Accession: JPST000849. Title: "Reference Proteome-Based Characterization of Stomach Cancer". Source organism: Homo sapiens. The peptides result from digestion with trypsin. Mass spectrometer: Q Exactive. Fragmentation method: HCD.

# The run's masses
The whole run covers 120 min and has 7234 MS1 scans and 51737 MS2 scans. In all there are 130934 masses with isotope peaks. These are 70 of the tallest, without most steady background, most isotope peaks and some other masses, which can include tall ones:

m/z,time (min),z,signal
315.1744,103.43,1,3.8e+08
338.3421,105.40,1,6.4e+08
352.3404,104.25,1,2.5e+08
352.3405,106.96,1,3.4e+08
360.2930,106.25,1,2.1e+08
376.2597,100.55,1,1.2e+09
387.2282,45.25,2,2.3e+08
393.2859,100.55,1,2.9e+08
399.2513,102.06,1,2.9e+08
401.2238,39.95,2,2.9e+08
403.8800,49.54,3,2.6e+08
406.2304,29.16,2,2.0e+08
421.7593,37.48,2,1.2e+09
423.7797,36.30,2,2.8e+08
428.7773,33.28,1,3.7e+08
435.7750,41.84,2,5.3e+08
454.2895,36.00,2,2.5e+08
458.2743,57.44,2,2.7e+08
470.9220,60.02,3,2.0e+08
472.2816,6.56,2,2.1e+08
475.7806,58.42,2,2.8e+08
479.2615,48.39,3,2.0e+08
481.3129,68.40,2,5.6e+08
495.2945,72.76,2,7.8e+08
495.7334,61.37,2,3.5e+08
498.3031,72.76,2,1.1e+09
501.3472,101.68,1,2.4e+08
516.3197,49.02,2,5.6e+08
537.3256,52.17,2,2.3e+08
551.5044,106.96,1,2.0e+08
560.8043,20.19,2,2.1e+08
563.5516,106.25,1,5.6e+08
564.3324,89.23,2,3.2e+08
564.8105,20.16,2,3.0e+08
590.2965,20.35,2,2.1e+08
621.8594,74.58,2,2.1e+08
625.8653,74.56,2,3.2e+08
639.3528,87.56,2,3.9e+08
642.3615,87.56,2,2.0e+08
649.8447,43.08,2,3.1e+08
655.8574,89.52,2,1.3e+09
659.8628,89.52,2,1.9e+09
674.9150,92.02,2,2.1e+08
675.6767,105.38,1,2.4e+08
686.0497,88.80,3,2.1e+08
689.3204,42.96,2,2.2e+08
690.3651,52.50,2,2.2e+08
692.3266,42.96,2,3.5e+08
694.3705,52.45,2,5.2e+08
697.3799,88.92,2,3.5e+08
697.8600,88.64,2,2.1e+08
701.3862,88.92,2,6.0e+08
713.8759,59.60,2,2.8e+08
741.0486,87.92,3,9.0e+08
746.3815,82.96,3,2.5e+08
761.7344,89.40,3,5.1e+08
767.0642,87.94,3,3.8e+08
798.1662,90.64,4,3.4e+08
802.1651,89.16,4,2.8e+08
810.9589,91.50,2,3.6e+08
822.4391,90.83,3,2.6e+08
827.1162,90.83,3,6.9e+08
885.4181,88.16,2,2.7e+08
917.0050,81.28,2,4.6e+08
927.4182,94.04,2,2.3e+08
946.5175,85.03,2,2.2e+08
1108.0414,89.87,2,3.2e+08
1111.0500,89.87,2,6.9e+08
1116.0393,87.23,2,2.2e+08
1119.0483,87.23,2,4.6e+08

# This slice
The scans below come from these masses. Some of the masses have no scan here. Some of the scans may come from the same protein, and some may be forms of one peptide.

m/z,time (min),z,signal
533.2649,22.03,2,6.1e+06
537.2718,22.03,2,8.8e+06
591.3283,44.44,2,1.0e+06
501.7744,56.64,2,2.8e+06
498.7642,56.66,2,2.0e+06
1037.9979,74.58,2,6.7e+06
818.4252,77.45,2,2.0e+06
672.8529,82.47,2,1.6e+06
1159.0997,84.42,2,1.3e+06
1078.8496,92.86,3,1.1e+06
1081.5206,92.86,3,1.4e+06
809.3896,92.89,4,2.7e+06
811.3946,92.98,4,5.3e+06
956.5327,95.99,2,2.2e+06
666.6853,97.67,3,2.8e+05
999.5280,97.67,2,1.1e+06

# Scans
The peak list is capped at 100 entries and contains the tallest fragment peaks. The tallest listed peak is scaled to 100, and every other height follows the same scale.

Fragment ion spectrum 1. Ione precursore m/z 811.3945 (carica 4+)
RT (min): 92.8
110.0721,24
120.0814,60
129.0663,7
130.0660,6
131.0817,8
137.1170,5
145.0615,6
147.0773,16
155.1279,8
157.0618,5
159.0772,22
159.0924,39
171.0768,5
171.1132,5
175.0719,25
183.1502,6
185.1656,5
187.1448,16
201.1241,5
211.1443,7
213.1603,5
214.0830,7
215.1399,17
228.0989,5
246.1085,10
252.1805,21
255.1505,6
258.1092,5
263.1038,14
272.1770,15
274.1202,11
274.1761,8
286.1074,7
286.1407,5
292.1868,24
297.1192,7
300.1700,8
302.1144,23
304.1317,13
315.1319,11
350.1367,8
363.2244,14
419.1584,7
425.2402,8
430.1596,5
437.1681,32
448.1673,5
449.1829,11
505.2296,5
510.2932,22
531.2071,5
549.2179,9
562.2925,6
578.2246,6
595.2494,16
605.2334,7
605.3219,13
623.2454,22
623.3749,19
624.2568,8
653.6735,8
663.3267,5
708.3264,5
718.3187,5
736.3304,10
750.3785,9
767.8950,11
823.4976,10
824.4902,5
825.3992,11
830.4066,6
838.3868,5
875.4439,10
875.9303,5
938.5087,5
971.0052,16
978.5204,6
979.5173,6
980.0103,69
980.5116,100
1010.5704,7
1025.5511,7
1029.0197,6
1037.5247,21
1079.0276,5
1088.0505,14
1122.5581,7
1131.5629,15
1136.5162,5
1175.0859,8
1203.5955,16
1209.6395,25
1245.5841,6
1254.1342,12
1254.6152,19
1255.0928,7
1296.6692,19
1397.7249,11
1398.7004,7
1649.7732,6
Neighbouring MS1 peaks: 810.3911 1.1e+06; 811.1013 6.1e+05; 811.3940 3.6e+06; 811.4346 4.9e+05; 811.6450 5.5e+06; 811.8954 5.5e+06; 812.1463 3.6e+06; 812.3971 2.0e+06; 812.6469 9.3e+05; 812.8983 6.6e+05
Assignments:
| m/z | ion |
|---|---|
| 155.1279 | y1 +K[Label:13C(6)15N(2)] |
| 292.1868 | y2 +H |
| 363.2244 | y3 +A |
| 510.2932 | y4 +F |
| 623.3749 | y5 +L |
| 823.4976 | y7 +SL |
| 938.5087 | y8 +D |
| 1025.5511 | y9 +S |
| 1209.6395 | y11 +PS |
| 605.3219 | y11^2+ |
| 1296.6692 | y12 +S |
| 1397.7249 | y13 +T |
| 767.8950 | y14^2+ +H |
| 825.3992 | y15^2+ +D |
| 980.0103 | y18^2+ +PLV |
| 653.6735 | y18^3+ |
| 1037.5247 | y19^2+ +D |
| 1088.0505 | y20^2+ +T |
| 1131.5629 | y21^2+ +S |
| 1175.0859 | y22^2+ +S |
| 1203.5955 | y23^2+ +G |
| 1254.1342 | y24^2+ +T |
| 175.0719 | b2 +SS |
| 437.1681 | b4 +FD |
| 623.2454 | b5 +W |
| 736.3304 | b6 +L |
| 137.1170 | y1-H2O |
| 274.1761 | y2-H2O |
| 971.0052 | y18-H2O^2+ |
| 1029.0197 | y19-NH3^2+ |
| 1079.0276 | y20-H2O^2+ |
| 1122.5581 | y21-H2O^2+ |
| 1245.5841 | y24-NH3^2+ |
| 157.0618 | b2-H2O |
| 304.1317 | b3-H2O |
| 419.1584 | b4-H2O |
| 605.2334 | b5-H2O |
| 718.3187 | b6-H2O |
| 147.0773 | a2 |
| 595.2494 | a5 |
| 131.0817 | TG-CO internal |
| 145.0615 | GS internal |
| 159.0772 | TG internal |
| 183.1502 | PL-CO internal |
| 185.1656 | LV-CO internal |
| 187.1448 | LT-CO internal |
| 201.1241 | SL internal |
| 211.1443 | PL internal |
| 213.1603 | LV internal |
| 215.1399 | LT internal |
| 228.0989 | TGS-H2O internal |
| 246.1085 | TGS internal |
| 263.1038 | FD internal |
| 272.1770 | WL-CO internal |
| 274.1202 | DW-CO internal |
| 286.1407 | TSP internal |
| 300.1700 | WL internal |
| 302.1144 | DW internal |
| 350.1367 | SFD internal |
| 425.2402 | DPLV internal |
| 449.1829 | FDW internal |
| 110.0721 | imm(H) |
| 120.0814 | imm(F) |
| 159.0924 | imm(W) |
| 980.5116 | y18^2+ iso1 |
Plausible peptides: {"SSFDWLTGSSTDPLVDHTSPSSDSLLFAHK[Label:13C(6)15N(2)]": "almost certain, 99%"}

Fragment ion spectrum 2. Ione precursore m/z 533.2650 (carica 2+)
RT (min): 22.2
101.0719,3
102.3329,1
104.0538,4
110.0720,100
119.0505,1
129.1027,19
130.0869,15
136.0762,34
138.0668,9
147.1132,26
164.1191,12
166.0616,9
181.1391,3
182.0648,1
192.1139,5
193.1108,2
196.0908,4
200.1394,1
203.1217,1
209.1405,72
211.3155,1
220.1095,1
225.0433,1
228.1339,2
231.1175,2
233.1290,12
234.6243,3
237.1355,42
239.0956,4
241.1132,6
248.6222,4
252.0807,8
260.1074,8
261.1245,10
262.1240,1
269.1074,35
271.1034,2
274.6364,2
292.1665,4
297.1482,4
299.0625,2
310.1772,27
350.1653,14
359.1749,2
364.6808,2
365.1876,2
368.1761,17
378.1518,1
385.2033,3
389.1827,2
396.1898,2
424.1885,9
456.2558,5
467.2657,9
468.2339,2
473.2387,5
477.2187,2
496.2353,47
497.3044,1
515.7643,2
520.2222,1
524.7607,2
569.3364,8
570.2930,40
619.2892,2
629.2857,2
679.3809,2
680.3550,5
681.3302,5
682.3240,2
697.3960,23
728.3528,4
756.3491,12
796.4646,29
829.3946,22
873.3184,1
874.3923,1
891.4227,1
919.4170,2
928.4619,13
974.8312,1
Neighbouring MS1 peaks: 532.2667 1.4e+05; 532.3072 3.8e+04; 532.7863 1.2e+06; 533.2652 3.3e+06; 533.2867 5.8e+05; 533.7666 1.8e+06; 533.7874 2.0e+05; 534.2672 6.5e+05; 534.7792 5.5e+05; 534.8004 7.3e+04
Assignments:
| m/z | ion |
|---|---|
| 147.1132 | y1 +K |
| 310.1772 | y2 +Y |
| 473.2387 | y3 +Y |
| 570.2930 | y4 +P |
| 829.3946 | y6 +MQ |
| 928.4619 | y7 +V |
| 237.1355 | b2 +HV |
| 368.1761 | b3 +M |
| 496.2353 | b4 +Q |
| 248.6222 | b4^2+ |
| 297.1482 | b5^2+ +P |
| 756.3491 | b6 +Y |
| 919.4170 | b7 +Y |
| 129.1027 | y1-H2O |
| 130.0869 | y1-NH3 |
| 292.1665 | y2-H2O |
| 681.3302 | y5-NH3 |
| 350.1653 | b3-H2O |
| 209.1405 | a2 |
| 728.3528 | a6 |
| 891.4227 | a7 |
| 203.1217 | VM-CO internal |
| 231.1175 | VM internal |
| 233.1290 | PY-CO internal |
| 260.1074 | MQ internal |
| 261.1245 | PY internal |
| 359.1749 | VMQ internal |
| 389.1827 | QPY internal |
| 424.1885 | PYY internal |
| 520.2222 | MQPY internal |
| 101.0719 | imm(Q) |
| 104.0538 | imm(M) |
| 110.0720 | imm(H) |
| 136.0762 | imm(Y) |
Plausible peptides: {"HVMQPYYK": "almost certain, 99%"}

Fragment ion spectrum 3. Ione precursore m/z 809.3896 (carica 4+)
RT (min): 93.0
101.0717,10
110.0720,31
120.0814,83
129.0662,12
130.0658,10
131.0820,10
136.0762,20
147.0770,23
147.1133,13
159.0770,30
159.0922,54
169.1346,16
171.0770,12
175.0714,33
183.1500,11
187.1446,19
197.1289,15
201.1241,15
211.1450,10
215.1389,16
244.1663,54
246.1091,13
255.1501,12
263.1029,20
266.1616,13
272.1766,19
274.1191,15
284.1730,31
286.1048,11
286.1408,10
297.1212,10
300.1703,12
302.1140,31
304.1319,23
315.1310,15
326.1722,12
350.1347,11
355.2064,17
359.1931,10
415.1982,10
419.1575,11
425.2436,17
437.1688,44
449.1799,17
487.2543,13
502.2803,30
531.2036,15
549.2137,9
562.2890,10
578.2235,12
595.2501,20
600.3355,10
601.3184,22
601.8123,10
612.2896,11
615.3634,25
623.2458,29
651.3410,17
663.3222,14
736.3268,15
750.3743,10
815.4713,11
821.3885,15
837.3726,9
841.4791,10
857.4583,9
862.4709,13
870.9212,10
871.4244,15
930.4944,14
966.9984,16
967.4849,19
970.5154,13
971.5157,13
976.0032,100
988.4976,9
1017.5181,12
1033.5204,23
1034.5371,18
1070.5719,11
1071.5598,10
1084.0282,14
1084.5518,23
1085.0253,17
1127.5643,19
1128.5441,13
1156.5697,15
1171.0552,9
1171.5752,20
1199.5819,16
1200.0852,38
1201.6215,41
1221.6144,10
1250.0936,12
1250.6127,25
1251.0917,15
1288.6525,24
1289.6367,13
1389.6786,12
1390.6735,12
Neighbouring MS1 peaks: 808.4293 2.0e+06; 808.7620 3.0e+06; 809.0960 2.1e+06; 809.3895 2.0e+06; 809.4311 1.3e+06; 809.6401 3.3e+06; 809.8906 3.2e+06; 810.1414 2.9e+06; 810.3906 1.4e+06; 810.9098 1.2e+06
Relative to scan 1, the neutral mass is about 8.02 Da lighter. The peaks in common include that scan's b2, b4, b5 and b6. Moved by the same mass: scan 1's y1 to 147.1133, y2 to 284.1730, y3 to 355.2064, y4 to 502.2803, y5 to 615.3634.
Assignments:
| m/z | ion |
|---|---|
| 147.1133 | y1 +K |
| 284.1730 | y2 +H |
| 355.2064 | y3 +A |
| 502.2803 | y4 +F |
| 615.3634 | y5 +L |
| 815.4713 | y7 +SL |
| 930.4944 | y8 +D |
| 1017.5181 | y9 +S |
| 1201.6215 | y11 +PS |
| 601.3184 | y11^2+ |
| 1288.6525 | y12 +S |
| 1389.6786 | y13 +T |
| 821.3885 | y15^2+ +DH |
| 870.9212 | y16^2+ +V |
| 976.0032 | y18^2+ +PL |
| 1033.5204 | y19^2+ +D |
| 1084.0282 | y20^2+ +T |
| 1127.5643 | y21^2+ +S |
| 1171.0552 | y22^2+ +S |
| 1199.5819 | y23^2+ +G |
| 1250.0936 | y24^2+ +T |
| 871.4244 | y25^3+ +L |
| 175.0714 | b2 +SS |
| 437.1688 | b4 +FD |
| 623.2458 | b5 +W |
| 736.3268 | b6 +L |
| 837.3726 | b7 +T |
| 266.1616 | y2-H2O |
| 966.9984 | y18-H2O^2+ |
| 967.4849 | y18-NH3^2+ |
| 1390.6735 | y26-H2O^2+ |
| 304.1319 | b3-H2O |
| 419.1575 | b4-H2O |
| 147.0770 | a2 |
| 595.2501 | a5 |
| 131.0820 | TG-CO internal |
| 159.0770 | TG internal |
| 183.1500 | PL-CO internal |
| 187.1446 | LT-CO internal |
| 197.1289 | LT-H2O internal |
| 201.1241 | SL internal |
| 211.1450 | PL internal |
| 215.1389 | LT internal |
| 246.1091 | TGS internal |
| 263.1029 | FD internal |
| 272.1766 | WL-CO internal |
| 274.1191 | DW-CO internal |
| 286.1408 | TSP internal |
| 300.1703 | WL internal |
| 302.1140 | DW internal |
| 326.1722 | DPL internal |
| 350.1347 | SFD internal |
| 359.1931 | LTGS internal |
| 415.1982 | DWL internal |
| 449.1799 | FDW internal |
| 110.0720 | imm(H) |
| 120.0814 | imm(F) |
| 159.0922 | imm(W) |
| 1200.0852 | y23^2+ iso1 |
Plausible peptides: {"SSFDWLTGSSTDPLVDHTSPSSDSLLFAHK": "almost certain, 99%"}

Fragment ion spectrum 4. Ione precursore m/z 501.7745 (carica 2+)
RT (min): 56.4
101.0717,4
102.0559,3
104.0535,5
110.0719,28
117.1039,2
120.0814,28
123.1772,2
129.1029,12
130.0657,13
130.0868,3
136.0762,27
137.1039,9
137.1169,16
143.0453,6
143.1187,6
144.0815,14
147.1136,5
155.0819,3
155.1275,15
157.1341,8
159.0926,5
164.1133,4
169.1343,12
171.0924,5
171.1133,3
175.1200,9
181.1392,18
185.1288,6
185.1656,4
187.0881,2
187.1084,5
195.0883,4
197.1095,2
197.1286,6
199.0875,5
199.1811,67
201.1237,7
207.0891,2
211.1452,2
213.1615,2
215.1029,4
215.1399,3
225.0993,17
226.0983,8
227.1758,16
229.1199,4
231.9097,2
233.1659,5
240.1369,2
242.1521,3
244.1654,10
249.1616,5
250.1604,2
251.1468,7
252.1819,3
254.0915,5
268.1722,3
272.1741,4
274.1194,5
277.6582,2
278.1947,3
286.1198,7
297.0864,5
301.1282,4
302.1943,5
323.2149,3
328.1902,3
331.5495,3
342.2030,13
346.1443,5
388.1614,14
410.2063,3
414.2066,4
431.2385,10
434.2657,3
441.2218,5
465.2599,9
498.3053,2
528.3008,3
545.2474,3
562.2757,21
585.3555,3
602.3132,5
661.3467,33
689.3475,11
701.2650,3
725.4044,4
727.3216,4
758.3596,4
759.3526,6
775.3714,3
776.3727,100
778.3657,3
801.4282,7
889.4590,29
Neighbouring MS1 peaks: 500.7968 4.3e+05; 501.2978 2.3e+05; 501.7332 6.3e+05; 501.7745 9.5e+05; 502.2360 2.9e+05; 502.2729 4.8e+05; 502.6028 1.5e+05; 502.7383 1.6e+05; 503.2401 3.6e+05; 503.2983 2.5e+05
Assignments:
| m/z | ion |
|---|---|
| 181.1392 | y1 +R[Label:13C(6)] |
| 268.1722 | y2 +S |
| 431.2385 | y3 +Y |
| 562.2757 | y4 +M |
| 661.3467 | y5 +V |
| 776.3727 | y6 +D |
| 889.4590 | y7 +L |
| 227.1758 | b2 +IL |
| 342.2030 | b3 +D |
| 164.1133 | y1-NH3 |
| 250.1604 | y2-H2O |
| 251.1468 | y2-NH3 |
| 414.2066 | y3-NH3 |
| 545.2474 | y4-NH3 |
| 758.3596 | y6-H2O |
| 759.3526 | y6-NH3 |
| 199.1811 | a2 |
| 187.1084 | DV-CO internal |
| 201.1237 | LD-CO internal |
| 215.1029 | DV internal |
| 229.1199 | LD internal |
| 328.1902 | LDV internal |
| 346.1443 | DVM internal |
| 104.0535 | imm(M) |
| 136.0762 | imm(Y) |
Plausible peptides: {"ILDVMYSR[Label:13C(6)]": "almost certain, 99%"}

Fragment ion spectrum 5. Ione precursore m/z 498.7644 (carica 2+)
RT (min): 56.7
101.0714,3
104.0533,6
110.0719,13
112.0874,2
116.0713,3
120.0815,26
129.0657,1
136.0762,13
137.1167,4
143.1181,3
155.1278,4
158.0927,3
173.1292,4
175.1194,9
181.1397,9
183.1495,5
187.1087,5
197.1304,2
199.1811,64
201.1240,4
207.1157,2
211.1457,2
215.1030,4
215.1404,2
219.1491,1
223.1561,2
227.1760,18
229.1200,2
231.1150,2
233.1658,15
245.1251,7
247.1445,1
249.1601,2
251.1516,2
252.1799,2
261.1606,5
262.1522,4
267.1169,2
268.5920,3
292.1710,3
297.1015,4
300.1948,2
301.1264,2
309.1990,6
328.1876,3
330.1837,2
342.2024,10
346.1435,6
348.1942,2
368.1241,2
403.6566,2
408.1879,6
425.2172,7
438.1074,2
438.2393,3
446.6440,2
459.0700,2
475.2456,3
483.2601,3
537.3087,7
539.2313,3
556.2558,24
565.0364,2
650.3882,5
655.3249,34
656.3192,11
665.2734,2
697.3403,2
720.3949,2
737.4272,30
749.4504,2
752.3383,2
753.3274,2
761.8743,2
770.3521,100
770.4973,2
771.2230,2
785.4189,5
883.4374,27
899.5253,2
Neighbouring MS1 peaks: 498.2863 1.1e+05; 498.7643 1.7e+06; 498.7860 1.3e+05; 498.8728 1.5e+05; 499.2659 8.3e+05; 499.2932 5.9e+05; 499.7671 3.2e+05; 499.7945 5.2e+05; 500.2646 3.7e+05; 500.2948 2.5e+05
Against scan 4, this peptide measures about 6.02 Da lighter. Shared peaks include scan 4's b2 and b3. Shifted by that mass: that scan's y1 to 175.1194, y2 to 262.1522, y3 to 425.2172, y4 to 556.2558, y5 to 655.3249.
Assignments:
| m/z | ion |
|---|---|
| 175.1194 | y1 +R |
| 262.1522 | y2 +S |
| 425.2172 | y3 +Y |
| 556.2558 | y4 +M |
| 655.3249 | y5 +V |
| 770.3521 | y6 +D |
| 883.4374 | y7 +L |
| 227.1760 | b2 +IL |
| 342.2024 | b3 +D |
| 158.0927 | y1-NH3 |
| 245.1251 | y2-NH3 |
| 408.1879 | y3-NH3 |
| 539.2313 | y4-NH3 |
| 752.3383 | y6-H2O |
| 753.3274 | y6-NH3 |
| 199.1811 | a2 |
| 187.1087 | DV-CO internal |
| 201.1240 | LD-CO internal |
| 215.1030 | DV internal |
| 229.1200 | LD internal |
| 231.1150 | VM internal |
| 328.1876 | LDV internal |
| 346.1435 | DVM internal |
| 104.0533 | imm(M) |
| 112.0874 | imm(R-NH3) |
| 136.0762 | imm(Y) |
Plausible peptides: {"ILDVMYSR": "almost certain, 99%"}

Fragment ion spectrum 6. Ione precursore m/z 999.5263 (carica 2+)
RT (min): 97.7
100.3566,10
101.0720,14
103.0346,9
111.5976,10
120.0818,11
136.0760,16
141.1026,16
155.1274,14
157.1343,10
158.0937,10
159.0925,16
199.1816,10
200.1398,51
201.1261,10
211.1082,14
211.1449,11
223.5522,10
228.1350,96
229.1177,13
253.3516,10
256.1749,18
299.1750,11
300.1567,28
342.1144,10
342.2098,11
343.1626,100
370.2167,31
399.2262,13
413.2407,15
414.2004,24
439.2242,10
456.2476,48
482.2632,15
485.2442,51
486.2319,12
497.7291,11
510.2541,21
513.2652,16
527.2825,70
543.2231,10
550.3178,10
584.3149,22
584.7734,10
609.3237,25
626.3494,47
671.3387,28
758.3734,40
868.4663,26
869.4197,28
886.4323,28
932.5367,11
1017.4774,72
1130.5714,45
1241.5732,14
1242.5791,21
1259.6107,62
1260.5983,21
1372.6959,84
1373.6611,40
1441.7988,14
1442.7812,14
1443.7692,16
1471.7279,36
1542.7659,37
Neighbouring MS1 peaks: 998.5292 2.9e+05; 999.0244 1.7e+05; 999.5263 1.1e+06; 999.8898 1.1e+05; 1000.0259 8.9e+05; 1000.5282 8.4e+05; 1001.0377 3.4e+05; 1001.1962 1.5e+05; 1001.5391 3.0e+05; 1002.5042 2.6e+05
Assignments:
| m/z | ion |
|---|---|
| 155.1274 | y1 +K[Label:13C(6)15N(2)] |
| 256.1749 | y2 +T |
| 370.2167 | y3 +N |
| 485.2442 | y4 +D |
| 584.3149 | y5 +V |
| 671.3387 | y6 +S |
| 758.3734 | y7 +S |
| 886.4323 | y8 +Q |
| 1017.4774 | y9 +M |
| 1130.5714 | y10 +L |
| 1259.6107 | y11 +E |
| 1372.6959 | y12 +L |
| 1471.7279 | y13 +V |
| 1542.7659 | y14 +A |
| 228.1350 | b2 +NL |
| 343.1626 | b3 +D |
| 456.2476 | b4 +L |
| 527.2825 | b5 +A |
| 626.3494 | b6 +V |
| 868.4663 | b8 +LE |
| 869.4197 | y8-NH3 |
| 1241.5732 | y11-H2O |
| 1242.5791 | y11-NH3 |
| 211.1082 | b2-NH3 |
| 439.2242 | b4-NH3 |
| 510.2541 | b5-NH3 |
| 609.3237 | b6-NH3 |
| 200.1398 | a2 |
| 229.1177 | LD internal |
| 300.1567 | DLA internal |
| 399.2262 | DLAV internal |
| 413.2407 | LDLA internal |
| 101.0720 | imm(Q) |
Plausible peptides: {"NLDLAVLELMQSSVDNTK[Label:13C(6)15N(2)]": "almost certain, 99%"}

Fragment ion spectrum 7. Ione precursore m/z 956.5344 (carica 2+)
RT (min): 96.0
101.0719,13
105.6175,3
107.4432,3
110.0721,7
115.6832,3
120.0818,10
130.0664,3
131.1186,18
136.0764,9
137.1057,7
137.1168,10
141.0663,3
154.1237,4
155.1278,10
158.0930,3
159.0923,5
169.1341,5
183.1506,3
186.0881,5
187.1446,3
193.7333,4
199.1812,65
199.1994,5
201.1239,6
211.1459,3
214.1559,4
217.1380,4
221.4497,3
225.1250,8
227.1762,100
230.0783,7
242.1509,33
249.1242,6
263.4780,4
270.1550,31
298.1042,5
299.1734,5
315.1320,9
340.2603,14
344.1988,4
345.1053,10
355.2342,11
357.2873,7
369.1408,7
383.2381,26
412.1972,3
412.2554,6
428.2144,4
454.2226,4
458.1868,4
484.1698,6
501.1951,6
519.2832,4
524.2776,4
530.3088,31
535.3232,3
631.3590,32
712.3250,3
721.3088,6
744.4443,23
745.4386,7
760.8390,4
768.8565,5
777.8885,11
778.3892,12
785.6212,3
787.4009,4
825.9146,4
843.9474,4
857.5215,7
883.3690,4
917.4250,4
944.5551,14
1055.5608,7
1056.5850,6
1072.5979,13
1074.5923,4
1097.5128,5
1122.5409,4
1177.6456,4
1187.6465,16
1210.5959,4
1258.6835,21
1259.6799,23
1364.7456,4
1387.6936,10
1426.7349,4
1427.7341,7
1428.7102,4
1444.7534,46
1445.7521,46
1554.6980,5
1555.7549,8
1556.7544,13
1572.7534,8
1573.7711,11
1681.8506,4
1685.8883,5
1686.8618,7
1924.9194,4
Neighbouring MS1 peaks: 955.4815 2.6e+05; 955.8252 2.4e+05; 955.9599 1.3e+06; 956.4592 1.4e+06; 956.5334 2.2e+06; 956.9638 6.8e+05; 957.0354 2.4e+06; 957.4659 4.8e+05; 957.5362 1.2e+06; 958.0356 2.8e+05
Assignments:
| m/z | ion |
|---|---|
| 155.1278 | y1 +K[Label:13C(6)15N(2)] |
| 270.1550 | y2 +D |
| 383.2381 | y3 +I |
| 530.3088 | y4 +F |
| 631.3590 | y5 +T |
| 744.4443 | y6 +L |
| 857.5215 | y7 +L |
| 944.5551 | y8 +S |
| 1187.6465 | y10 +DQ |
| 1258.6835 | y11 +A |
| 1444.7534 | y13 +GE |
| 1685.8883 | y15 +LQ |
| 227.1762 | b2 +LL |
| 340.2603 | b3 +L |
| 137.1168 | y1-H2O |
| 1426.7349 | y13-H2O |
| 1427.7341 | y13-NH3 |
| 1555.7549 | y14-NH3 |
| 777.8885 | y14-H2O^2+ |
| 778.3892 | y14-NH3^2+ |
| 1364.7456 | b13-H2O |
| 199.1812 | a2 |
| 158.0930 | QG-CO internal |
| 186.0881 | QG internal |
| 201.1239 | SL internal |
| 214.1559 | LQ-CO internal |
| 242.1509 | LQ internal |
| 249.1242 | TF internal |
| 299.1734 | LQG internal |
| 315.1320 | QGE internal |
| 355.2342 | LLQ internal |
| 412.2554 | LLQG internal |
| 428.2144 | LQGE internal |
| 101.0719 | imm(Q) |
| 120.0818 | imm(F) |
| 1259.6799 | y11 iso1 |
| 1445.7521 | y13 iso1 |
| 1556.7544 | y14-NH3 iso1 |
Plausible peptides: {"LLLQGEADQSLLTFIDK[Label:13C(6)15N(2)]": "almost certain, 99%"}

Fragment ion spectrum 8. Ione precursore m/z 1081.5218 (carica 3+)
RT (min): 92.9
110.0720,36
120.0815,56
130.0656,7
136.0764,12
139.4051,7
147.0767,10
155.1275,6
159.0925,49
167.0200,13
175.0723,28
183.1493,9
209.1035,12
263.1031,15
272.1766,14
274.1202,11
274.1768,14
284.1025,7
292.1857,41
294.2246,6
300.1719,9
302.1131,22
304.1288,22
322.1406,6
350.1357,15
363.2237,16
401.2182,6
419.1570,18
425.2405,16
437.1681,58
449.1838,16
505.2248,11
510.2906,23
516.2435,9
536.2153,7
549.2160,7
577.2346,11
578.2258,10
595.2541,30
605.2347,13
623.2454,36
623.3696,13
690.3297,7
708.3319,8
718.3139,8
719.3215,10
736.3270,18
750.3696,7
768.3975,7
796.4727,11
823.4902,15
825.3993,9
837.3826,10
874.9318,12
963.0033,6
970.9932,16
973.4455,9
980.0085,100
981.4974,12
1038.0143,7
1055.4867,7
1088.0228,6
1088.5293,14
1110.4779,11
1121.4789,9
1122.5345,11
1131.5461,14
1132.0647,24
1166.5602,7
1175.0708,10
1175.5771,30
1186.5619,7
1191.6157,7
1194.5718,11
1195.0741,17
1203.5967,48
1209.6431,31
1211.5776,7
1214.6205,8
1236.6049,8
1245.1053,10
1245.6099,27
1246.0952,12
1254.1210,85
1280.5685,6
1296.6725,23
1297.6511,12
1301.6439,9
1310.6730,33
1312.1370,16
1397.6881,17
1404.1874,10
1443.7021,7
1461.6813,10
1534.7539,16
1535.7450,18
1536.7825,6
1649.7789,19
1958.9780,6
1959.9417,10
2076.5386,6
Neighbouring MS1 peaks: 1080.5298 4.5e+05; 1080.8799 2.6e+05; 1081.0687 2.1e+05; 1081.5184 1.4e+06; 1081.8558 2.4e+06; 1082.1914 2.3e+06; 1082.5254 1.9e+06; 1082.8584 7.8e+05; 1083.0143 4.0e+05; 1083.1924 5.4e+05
Same neutral mass as scan 1, at another charge and at about the same time. Shared peaks include that scan's y11, y12, y15^2+, y18^2+, y21^2+, y22^2+, y23^2+ and y24^2+.
Assignments:
| m/z | ion |
|---|---|
| 155.1275 | y1 +K[Label:13C(6)15N(2)] |
| 292.1857 | y2 +H |
| 363.2237 | y3 +A |
| 510.2906 | y4 +F |
| 623.3696 | y5 +L |
| 823.4902 | y7 +SL |
| 1209.6431 | y11 |
| 1296.6725 | y12 +S |
| 1397.6881 | y13 +T |
| 1534.7539 | y14 +H |
| 1649.7789 | y15 +D |
| 825.3993 | y15^2+ |
| 874.9318 | y16^2+ +V |
| 1958.9780 | y18 +PL |
| 980.0085 | y18^2+ |
| 1088.0228 | y20^2+ +TD |
| 1131.5461 | y21^2+ +S |
| 1175.0708 | y22^2+ +S |
| 1203.5967 | y23^2+ +G |
| 1254.1210 | y24^2+ +T |
| 1310.6730 | y25^2+ +L |
| 175.0723 | b2 +SS |
| 322.1406 | b3 +F |
| 437.1681 | b4 +D |
| 623.2454 | b5 +W |
| 736.3270 | b6 +L |
| 837.3826 | b7 +T |
| 274.1768 | y2-H2O |
| 1191.6157 | y11-H2O |
| 970.9932 | y18-H2O^2+ |
| 1122.5345 | y21-H2O^2+ |
| 1166.5602 | y22-NH3^2+ |
| 1194.5718 | y23-H2O^2+ |
| 1195.0741 | y23-NH3^2+ |
| 1245.1053 | y24-H2O^2+ |
| 1245.6099 | y24-NH3^2+ |
| 1301.6439 | y25-H2O^2+ |
| 304.1288 | b3-H2O |
| 419.1570 | b4-H2O |
| 605.2347 | b5-H2O |
| 718.3139 | b6-H2O |
| 147.0767 | a2 |
| 595.2541 | a5 |
| 708.3319 | a6 |
| 209.1035 | AH internal |
| 263.1031 | FD internal |
| 272.1766 | WL-CO internal |
| 274.1202 | DW-CO internal |
| 300.1719 | WL internal |
| 302.1131 | DW internal |
| 350.1357 | SFD internal |
| 401.2182 | WLT internal |
| 425.2405 | DPLV internal |
| 449.1838 | FDW internal |
| 516.2435 | DWLT internal |
| 536.2153 | SFDW internal |
| 110.0720 | imm(H) |
| 120.0815 | imm(F) |
| 159.0925 | imm(W) |
| 1088.5293 | y20^2+ iso1 |
| 1535.7450 | y14 iso1 |
Plausible peptides: {"SSFDWLTGSSTDPLVDHTSPSSDSLLFAHK[Label:13C(6)15N(2)]": "almost certain, 99%"}

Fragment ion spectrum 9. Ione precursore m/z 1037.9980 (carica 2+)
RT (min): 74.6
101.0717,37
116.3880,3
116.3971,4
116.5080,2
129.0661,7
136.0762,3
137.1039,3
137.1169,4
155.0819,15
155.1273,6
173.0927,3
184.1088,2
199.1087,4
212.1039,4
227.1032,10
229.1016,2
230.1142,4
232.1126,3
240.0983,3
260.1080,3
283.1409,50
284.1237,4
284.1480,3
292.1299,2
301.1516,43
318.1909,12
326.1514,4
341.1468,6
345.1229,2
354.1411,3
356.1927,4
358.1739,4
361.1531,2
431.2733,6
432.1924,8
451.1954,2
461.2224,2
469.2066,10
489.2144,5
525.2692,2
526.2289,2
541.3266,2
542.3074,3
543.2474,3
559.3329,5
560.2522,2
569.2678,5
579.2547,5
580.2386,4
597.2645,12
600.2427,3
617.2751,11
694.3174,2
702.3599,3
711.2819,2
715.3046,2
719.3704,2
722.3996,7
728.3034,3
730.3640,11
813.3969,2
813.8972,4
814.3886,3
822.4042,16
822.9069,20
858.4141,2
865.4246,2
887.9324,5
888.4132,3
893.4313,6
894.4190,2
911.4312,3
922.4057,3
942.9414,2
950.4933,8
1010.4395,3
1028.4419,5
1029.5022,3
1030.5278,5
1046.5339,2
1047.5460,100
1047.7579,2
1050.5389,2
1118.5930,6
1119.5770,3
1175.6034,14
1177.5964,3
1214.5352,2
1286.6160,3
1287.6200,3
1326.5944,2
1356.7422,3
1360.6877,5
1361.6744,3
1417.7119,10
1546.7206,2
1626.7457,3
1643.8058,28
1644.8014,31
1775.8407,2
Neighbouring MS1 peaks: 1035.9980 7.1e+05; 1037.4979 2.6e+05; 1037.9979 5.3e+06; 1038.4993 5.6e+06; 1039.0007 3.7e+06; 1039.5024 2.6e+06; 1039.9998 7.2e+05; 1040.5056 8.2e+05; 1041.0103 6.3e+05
Assignments:
| m/z | ion |
|---|---|
| 155.1273 | y1 +K[Label:13C(6)15N(2)] |
| 318.1909 | y2 +Y |
| 431.2733 | y3 +L |
| 559.3329 | y4 +Q |
| 722.3996 | y5 +Y |
| 950.4933 | y7 +PM |
| 1047.5460 | y8 +P |
| 1118.5930 | y9 +A |
| 1175.6034 | y10 +G |
| 1360.6877 | y12 +GQ |
| 1417.7119 | y13 +G |
| 1643.8058 | y15 +PE |
| 822.4042 | y15^2+ |
| 887.9324 | y16^2+ +M |
| 173.0927 | b2 +AT |
| 301.1516 | b3 +Q |
| 432.1924 | b4 +M |
| 715.3046 | b7 +PEG |
| 1028.4419 | b11 |
| 137.1169 | y1-H2O |
| 541.3266 | y4-H2O |
| 542.3074 | y4-NH3 |
| 1030.5278 | y8-NH3 |
| 813.3969 | y15-H2O^2+ |
| 813.8972 | y15-NH3^2+ |
| 942.9414 | y17-H2O^2+ |
| 155.0819 | b2-H2O |
| 283.1409 | b3-H2O |
| 284.1237 | b3-NH3 |
| 1010.4395 | b11-H2O |
| 129.0661 | GA internal |
| 199.1087 | PE-CO internal |
| 212.1039 | TQ-H2O internal |
| 227.1032 | PE internal |
| 229.1016 | MP internal |
| 230.1142 | TQ internal |
| 232.1126 | QM-CO internal |
| 260.1080 | QM internal |
| 292.1299 | YQ internal |
| 326.1514 | PPM internal |
| 341.1468 | PEGG internal |
| 361.1531 | TQM internal |
| 469.2066 | PEGGQ internal |
| 489.2144 | PPMY internal |
| 526.2289 | PEGGQG internal |
| 617.2751 | PPMYQ internal |
| 730.3640 | PPMYQL internal |
| 101.0717 | imm(Q) |
| 136.0762 | imm(Y) |
| 822.9069 | y15^2+ iso1 |
| 1644.8014 | y15 iso1 |
Plausible peptides: {"ATQMPEGGQGAPPMYQLYK[Label:13C(6)15N(2)]": "almost certain, 99%"}

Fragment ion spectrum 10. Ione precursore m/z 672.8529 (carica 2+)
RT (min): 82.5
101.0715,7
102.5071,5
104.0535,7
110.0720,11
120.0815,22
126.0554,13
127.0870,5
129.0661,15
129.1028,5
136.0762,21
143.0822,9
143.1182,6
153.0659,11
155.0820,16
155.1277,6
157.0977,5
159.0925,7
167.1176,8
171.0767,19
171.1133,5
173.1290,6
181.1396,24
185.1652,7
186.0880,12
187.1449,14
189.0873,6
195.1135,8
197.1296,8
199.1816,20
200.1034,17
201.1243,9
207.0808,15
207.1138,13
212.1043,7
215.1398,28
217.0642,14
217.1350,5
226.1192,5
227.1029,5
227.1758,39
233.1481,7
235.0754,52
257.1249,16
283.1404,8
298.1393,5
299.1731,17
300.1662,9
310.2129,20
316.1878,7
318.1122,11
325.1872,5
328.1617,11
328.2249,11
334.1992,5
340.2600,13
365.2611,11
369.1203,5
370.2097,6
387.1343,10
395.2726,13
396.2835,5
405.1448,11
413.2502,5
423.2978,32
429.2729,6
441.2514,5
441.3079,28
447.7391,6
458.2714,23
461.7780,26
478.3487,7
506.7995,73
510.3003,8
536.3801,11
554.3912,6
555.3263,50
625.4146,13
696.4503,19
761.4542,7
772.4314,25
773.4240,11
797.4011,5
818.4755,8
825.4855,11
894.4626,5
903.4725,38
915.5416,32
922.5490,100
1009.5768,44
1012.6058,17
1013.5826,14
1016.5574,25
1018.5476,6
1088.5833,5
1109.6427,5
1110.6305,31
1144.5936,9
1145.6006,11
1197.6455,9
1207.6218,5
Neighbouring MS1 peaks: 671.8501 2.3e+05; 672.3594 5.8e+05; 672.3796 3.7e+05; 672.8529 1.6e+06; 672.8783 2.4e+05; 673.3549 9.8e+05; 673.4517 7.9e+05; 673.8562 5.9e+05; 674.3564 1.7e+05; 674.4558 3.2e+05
Assignments:
| m/z | ion |
|---|---|
| 181.1396 | y1 +R[Label:13C(6)] |
| 365.2611 | y3 +AL |
| 478.3487 | y4 +L |
| 625.4146 | y5 +F |
| 696.4503 | y6 +A |
| 825.4855 | y7 +E |
| 413.2502 | y7^2+ |
| 922.5490 | y8 +P |
| 461.7780 | y8^2+ |
| 1009.5768 | y9 +S |
| 1110.6305 | y10 +T |
| 1197.6455 | y11 +S |
| 235.0754 | b2 +M[Oxidation]S |
| 171.0767 | b2-CH4SO |
| 217.0642 | b2-H2O |
| 318.1122 | b3-H2O |
| 405.1448 | b4-H2O |
| 207.0808 | a2 |
| 298.1393 | PEA internal |
| 104.0535 | imm(M) |
| 120.0815 | imm(F) |
Plausible peptides: {"M[Oxidation]STSPEAFLALR[Label:13C(6)]": "almost certain, 99%"}

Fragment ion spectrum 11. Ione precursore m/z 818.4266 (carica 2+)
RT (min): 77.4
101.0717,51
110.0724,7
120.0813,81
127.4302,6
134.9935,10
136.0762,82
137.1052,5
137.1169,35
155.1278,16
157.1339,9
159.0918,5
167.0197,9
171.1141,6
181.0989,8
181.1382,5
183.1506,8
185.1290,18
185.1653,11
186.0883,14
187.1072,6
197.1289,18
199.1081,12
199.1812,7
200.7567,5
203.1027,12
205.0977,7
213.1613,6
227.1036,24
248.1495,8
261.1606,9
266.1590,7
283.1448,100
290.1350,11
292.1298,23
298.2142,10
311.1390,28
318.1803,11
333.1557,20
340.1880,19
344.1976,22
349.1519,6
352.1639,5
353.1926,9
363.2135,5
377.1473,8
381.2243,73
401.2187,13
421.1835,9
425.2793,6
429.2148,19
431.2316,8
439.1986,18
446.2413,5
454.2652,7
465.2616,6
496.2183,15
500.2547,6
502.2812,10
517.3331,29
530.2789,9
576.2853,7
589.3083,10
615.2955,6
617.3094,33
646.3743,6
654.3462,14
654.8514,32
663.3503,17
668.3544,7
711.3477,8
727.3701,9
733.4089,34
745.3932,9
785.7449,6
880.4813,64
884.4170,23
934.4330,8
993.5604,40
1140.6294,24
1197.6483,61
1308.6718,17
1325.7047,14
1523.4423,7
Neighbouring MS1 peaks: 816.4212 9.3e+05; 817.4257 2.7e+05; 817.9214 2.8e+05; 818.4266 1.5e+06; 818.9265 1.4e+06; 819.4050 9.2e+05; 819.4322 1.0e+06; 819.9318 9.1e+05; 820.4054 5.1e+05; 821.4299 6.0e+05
Assignments:
| m/z | ion |
|---|---|
| 155.1278 | y1 +K[Label:13C(6)15N(2)] |
| 381.2243 | y3 +PE |
| 517.3331 | y4 +K[Label:13C(6)15N(2)] |
| 646.3743 | y5 +E |
| 733.4089 | y6 +S |
| 880.4813 | y7 +F |
| 993.5604 | y8 +L |
| 1140.6294 | y9 +F |
| 1197.6483 | y10 +G |
| 1325.7047 | y11 +Q |
| 663.3503 | y11^2+ |
| 311.1390 | b2 +FY |
| 439.1986 | b3 +Q |
| 496.2183 | b4 +G |
| 137.1169 | y1-H2O |
| 266.1590 | y2-H2O |
| 363.2135 | y3-H2O |
| 1308.6718 | y11-NH3 |
| 654.3462 | y11-H2O^2+ |
| 654.8514 | y11-NH3^2+ |
| 421.1835 | b3-H2O |
| 283.1448 | a2 |
| 186.0883 | QG internal |
| 199.1081 | PE-CO internal |
| 205.0977 | GF internal |
| 227.1036 | PE internal |
| 261.1606 | FL internal |
| 292.1298 | YQ internal |
| 318.1803 | GFL internal |
| 333.1557 | QGF internal |
| 349.1519 | YQG internal |
| 353.1926 | SEK[Label:13C(6)15N(2)] internal |
| 446.2413 | QGFL internal |
| 101.0717 | imm(Q) |
| 120.0813 | imm(F) |
| 136.0762 | imm(Y) |
Plausible peptides: {"FYQGFLFSEK[Label:13C(6)15N(2)]PEK[Label:13C(6)15N(2)]": "almost certain, 99%"}

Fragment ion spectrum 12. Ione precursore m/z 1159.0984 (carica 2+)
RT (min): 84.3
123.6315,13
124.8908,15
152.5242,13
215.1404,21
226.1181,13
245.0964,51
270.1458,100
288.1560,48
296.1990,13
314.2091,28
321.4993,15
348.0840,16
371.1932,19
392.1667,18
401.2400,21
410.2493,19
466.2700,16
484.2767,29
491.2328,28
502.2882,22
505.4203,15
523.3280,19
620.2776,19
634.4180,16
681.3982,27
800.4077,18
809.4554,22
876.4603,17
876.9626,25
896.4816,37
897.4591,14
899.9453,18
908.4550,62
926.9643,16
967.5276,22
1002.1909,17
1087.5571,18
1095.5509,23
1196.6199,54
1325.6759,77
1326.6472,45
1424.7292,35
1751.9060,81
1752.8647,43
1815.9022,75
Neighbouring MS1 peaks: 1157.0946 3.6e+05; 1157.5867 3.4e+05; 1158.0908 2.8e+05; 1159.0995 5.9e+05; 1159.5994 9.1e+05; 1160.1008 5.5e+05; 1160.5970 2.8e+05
Assignments:
| m/z | ion |
|---|---|
| 410.2493 | y3 +QTR[Label:13C(6)] |
| 523.3280 | y4 +L |
| 681.3982 | y6 +GT |
| 809.4554 | y7 +Q |
| 896.4816 | y8 +S |
| 967.5276 | y9 +A |
| 1325.6759 | y12 +ETQ |
| 1815.9022 | y16 |
| 908.4550 | y16^2+ |
| 288.1560 | b3 +STV |
| 401.2400 | b4 +L |
| 502.2882 | b5 +T |
| 1751.9060 | y16-CH4SO |
| 876.4603 | y16-CH4SO^2+ |
| 899.9453 | y16-NH3^2+ |
| 270.1458 | b3-H2O |
| 484.2767 | b5-H2O |
| 215.1404 | LT internal |
| 245.0964 | PM[Oxidation] internal |
| 296.1990 | TVL-H2O internal |
| 314.2091 | TVL internal |
| 392.1667 | PM[Oxidation]F internal |
| 491.2328 | PM[Oxidation]FV internal |
| 620.2776 | PM[Oxidation]FVE internal |
| 876.9626 | y16-CH4SO^2+ iso1 |
Plausible peptides: {"STVLTPM[Oxidation]FVETQASQGTLQTR[Label:13C(6)]": "almost certain, 99%"}

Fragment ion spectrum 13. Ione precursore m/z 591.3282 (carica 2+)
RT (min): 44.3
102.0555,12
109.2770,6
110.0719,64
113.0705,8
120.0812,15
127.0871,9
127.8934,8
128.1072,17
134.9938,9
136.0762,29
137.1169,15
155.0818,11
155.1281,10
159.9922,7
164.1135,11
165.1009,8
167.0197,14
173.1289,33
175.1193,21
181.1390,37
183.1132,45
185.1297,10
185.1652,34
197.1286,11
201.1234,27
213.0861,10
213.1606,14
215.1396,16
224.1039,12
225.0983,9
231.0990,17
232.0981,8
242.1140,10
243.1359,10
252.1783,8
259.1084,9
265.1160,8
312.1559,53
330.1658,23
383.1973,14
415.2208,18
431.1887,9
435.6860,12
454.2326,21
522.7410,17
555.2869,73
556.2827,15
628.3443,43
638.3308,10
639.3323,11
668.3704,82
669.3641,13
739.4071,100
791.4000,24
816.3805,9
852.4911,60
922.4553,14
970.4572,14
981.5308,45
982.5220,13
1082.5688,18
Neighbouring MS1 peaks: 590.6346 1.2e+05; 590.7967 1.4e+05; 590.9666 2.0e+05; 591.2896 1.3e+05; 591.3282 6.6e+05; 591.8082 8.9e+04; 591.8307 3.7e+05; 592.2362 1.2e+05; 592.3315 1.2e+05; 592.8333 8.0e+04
Assignments:
| m/z | ion |
|---|---|
| 181.1390 | y1 +R[Label:13C(6)] |
| 383.1973 | y3 +SD |
| 454.2326 | y4 +A |
| 555.2869 | y5 +T |
| 668.3704 | y6 +L |
| 739.4071 | y7 +A |
| 852.4911 | y8 +L |
| 981.5308 | y9 +E |
| 1082.5688 | y10 +T |
| 201.1234 | b2 +VT |
| 330.1658 | b3 +E |
| 164.1135 | y1-NH3 |
| 183.1132 | b2-H2O |
| 312.1559 | b3-H2O |
| 173.1289 | a2 |
| 185.1297 | LA internal |
| 197.1286 | LT-H2O internal |
| 213.0861 | TE-H2O internal |
| 215.1396 | LT internal |
| 231.0990 | TE internal |
| 243.1359 | EL internal |
| 415.2208 | TELA internal |
| 102.0555 | imm(E) |
Plausible peptides: {"VTELALTASDR[Label:13C(6)]": "almost certain, 99%"}

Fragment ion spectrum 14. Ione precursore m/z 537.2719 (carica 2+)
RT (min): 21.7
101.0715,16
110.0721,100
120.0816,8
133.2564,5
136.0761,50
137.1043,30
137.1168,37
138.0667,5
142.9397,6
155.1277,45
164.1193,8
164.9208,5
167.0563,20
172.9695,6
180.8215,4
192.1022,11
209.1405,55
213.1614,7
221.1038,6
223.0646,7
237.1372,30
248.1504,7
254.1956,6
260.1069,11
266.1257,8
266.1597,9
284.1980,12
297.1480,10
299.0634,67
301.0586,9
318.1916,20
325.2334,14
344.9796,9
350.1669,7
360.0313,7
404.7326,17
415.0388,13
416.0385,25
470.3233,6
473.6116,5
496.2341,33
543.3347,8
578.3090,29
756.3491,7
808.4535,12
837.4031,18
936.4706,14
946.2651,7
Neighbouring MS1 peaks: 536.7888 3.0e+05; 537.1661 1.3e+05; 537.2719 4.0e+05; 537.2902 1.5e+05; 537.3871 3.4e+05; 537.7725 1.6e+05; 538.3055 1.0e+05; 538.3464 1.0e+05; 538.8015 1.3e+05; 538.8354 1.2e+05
Relative to scan 2, the neutral mass is about 8.01 Da heavier. Recurring here: scan 2's b2, b4, b5^2+ and b6. Shifted by that mass: that scan's y1 to 155.1277, y2 to 318.1916, y4 to 578.3090, y6 to 837.4031, y7 to 936.4706.
Assignments:
| m/z | ion |
|---|---|
| 155.1277 | y1 +K[Label:13C(6)15N(2)] |
| 318.1916 | y2 +Y |
| 578.3090 | y4 +PY |
| 837.4031 | y6 +MQ |
| 936.4706 | y7 +V |
| 237.1372 | b2 +HV |
| 496.2341 | b4 +MQ |
| 297.1480 | b5^2+ +P |
| 756.3491 | b6 +Y |
| 137.1168 | y1-H2O |
| 350.1669 | b3-H2O |
| 209.1405 | a2 |
| 260.1069 | MQ internal |
| 101.0715 | imm(Q) |
| 110.0721 | imm(H) |
| 136.0761 | imm(Y) |
Plausible peptides: {"HVMQPYYK[Label:13C(6)15N(2)]": "almost certain, 99%"}

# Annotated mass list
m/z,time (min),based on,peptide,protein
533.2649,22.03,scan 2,HVMQPYYK,PRKDC
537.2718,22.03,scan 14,HVMQPYYK[Label:13C(6)15N(2)],PRKDC
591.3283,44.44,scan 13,VTELALTASDR[Label:13C(6)],PRKDC
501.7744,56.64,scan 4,ILDVMYSR[Label:13C(6)],PRKDC
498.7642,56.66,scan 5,ILDVMYSR,PRKDC
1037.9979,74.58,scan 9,ATQMPEGGQGAPPMYQLYK[Label:13C(6)15N(2)],PRKDC
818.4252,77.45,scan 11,FYQGFLFSEK[Label:13C(6)15N(2)]PEK[Label:13C(6)15N(2)],PRKDC
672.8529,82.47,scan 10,M[Oxidation]STSPEAFLALR[Label:13C(6)],PRKDC
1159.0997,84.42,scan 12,STVLTPM[Oxidation]FVETQASQGTLQTR[Label:13C(6)],PRKDC
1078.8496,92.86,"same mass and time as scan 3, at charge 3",SSFDWLTGSSTDPLVDHTSPSSDSLLFAHK,PRKDC
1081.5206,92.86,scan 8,SSFDWLTGSSTDPLVDHTSPSSDSLLFAHK[Label:13C(6)15N(2)],PRKDC
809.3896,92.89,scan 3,SSFDWLTGSSTDPLVDHTSPSSDSLLFAHK,PRKDC
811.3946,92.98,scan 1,SSFDWLTGSSTDPLVDHTSPSSDSLLFAHK[Label:13C(6)15N(2)],PRKDC
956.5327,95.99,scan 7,LLLQGEADQSLLTFIDK[Label:13C(6)15N(2)],PRKDC
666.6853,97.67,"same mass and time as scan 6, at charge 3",NLDLAVLELMQSSVDNTK[Label:13C(6)15N(2)],PRKDC
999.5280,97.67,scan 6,NLDLAVLELMQSSVDNTK[Label:13C(6)15N(2)],PRKDC

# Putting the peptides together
- Scans 1, 2, 3, 4, 5, 6, 7, 8, 9, 10, 11, 12, 13 and 14: 10 peptides of DNA-dependent protein kinase catalytic subunit (PRKDC, P78527). These scans cover residues 783-790, 914-924, 945-963, 1574-1591, 1876-1883, 1961-1973, 2599-2619, 2654-2683, 3051-3067 and 3890-3901 of its 4128 residues.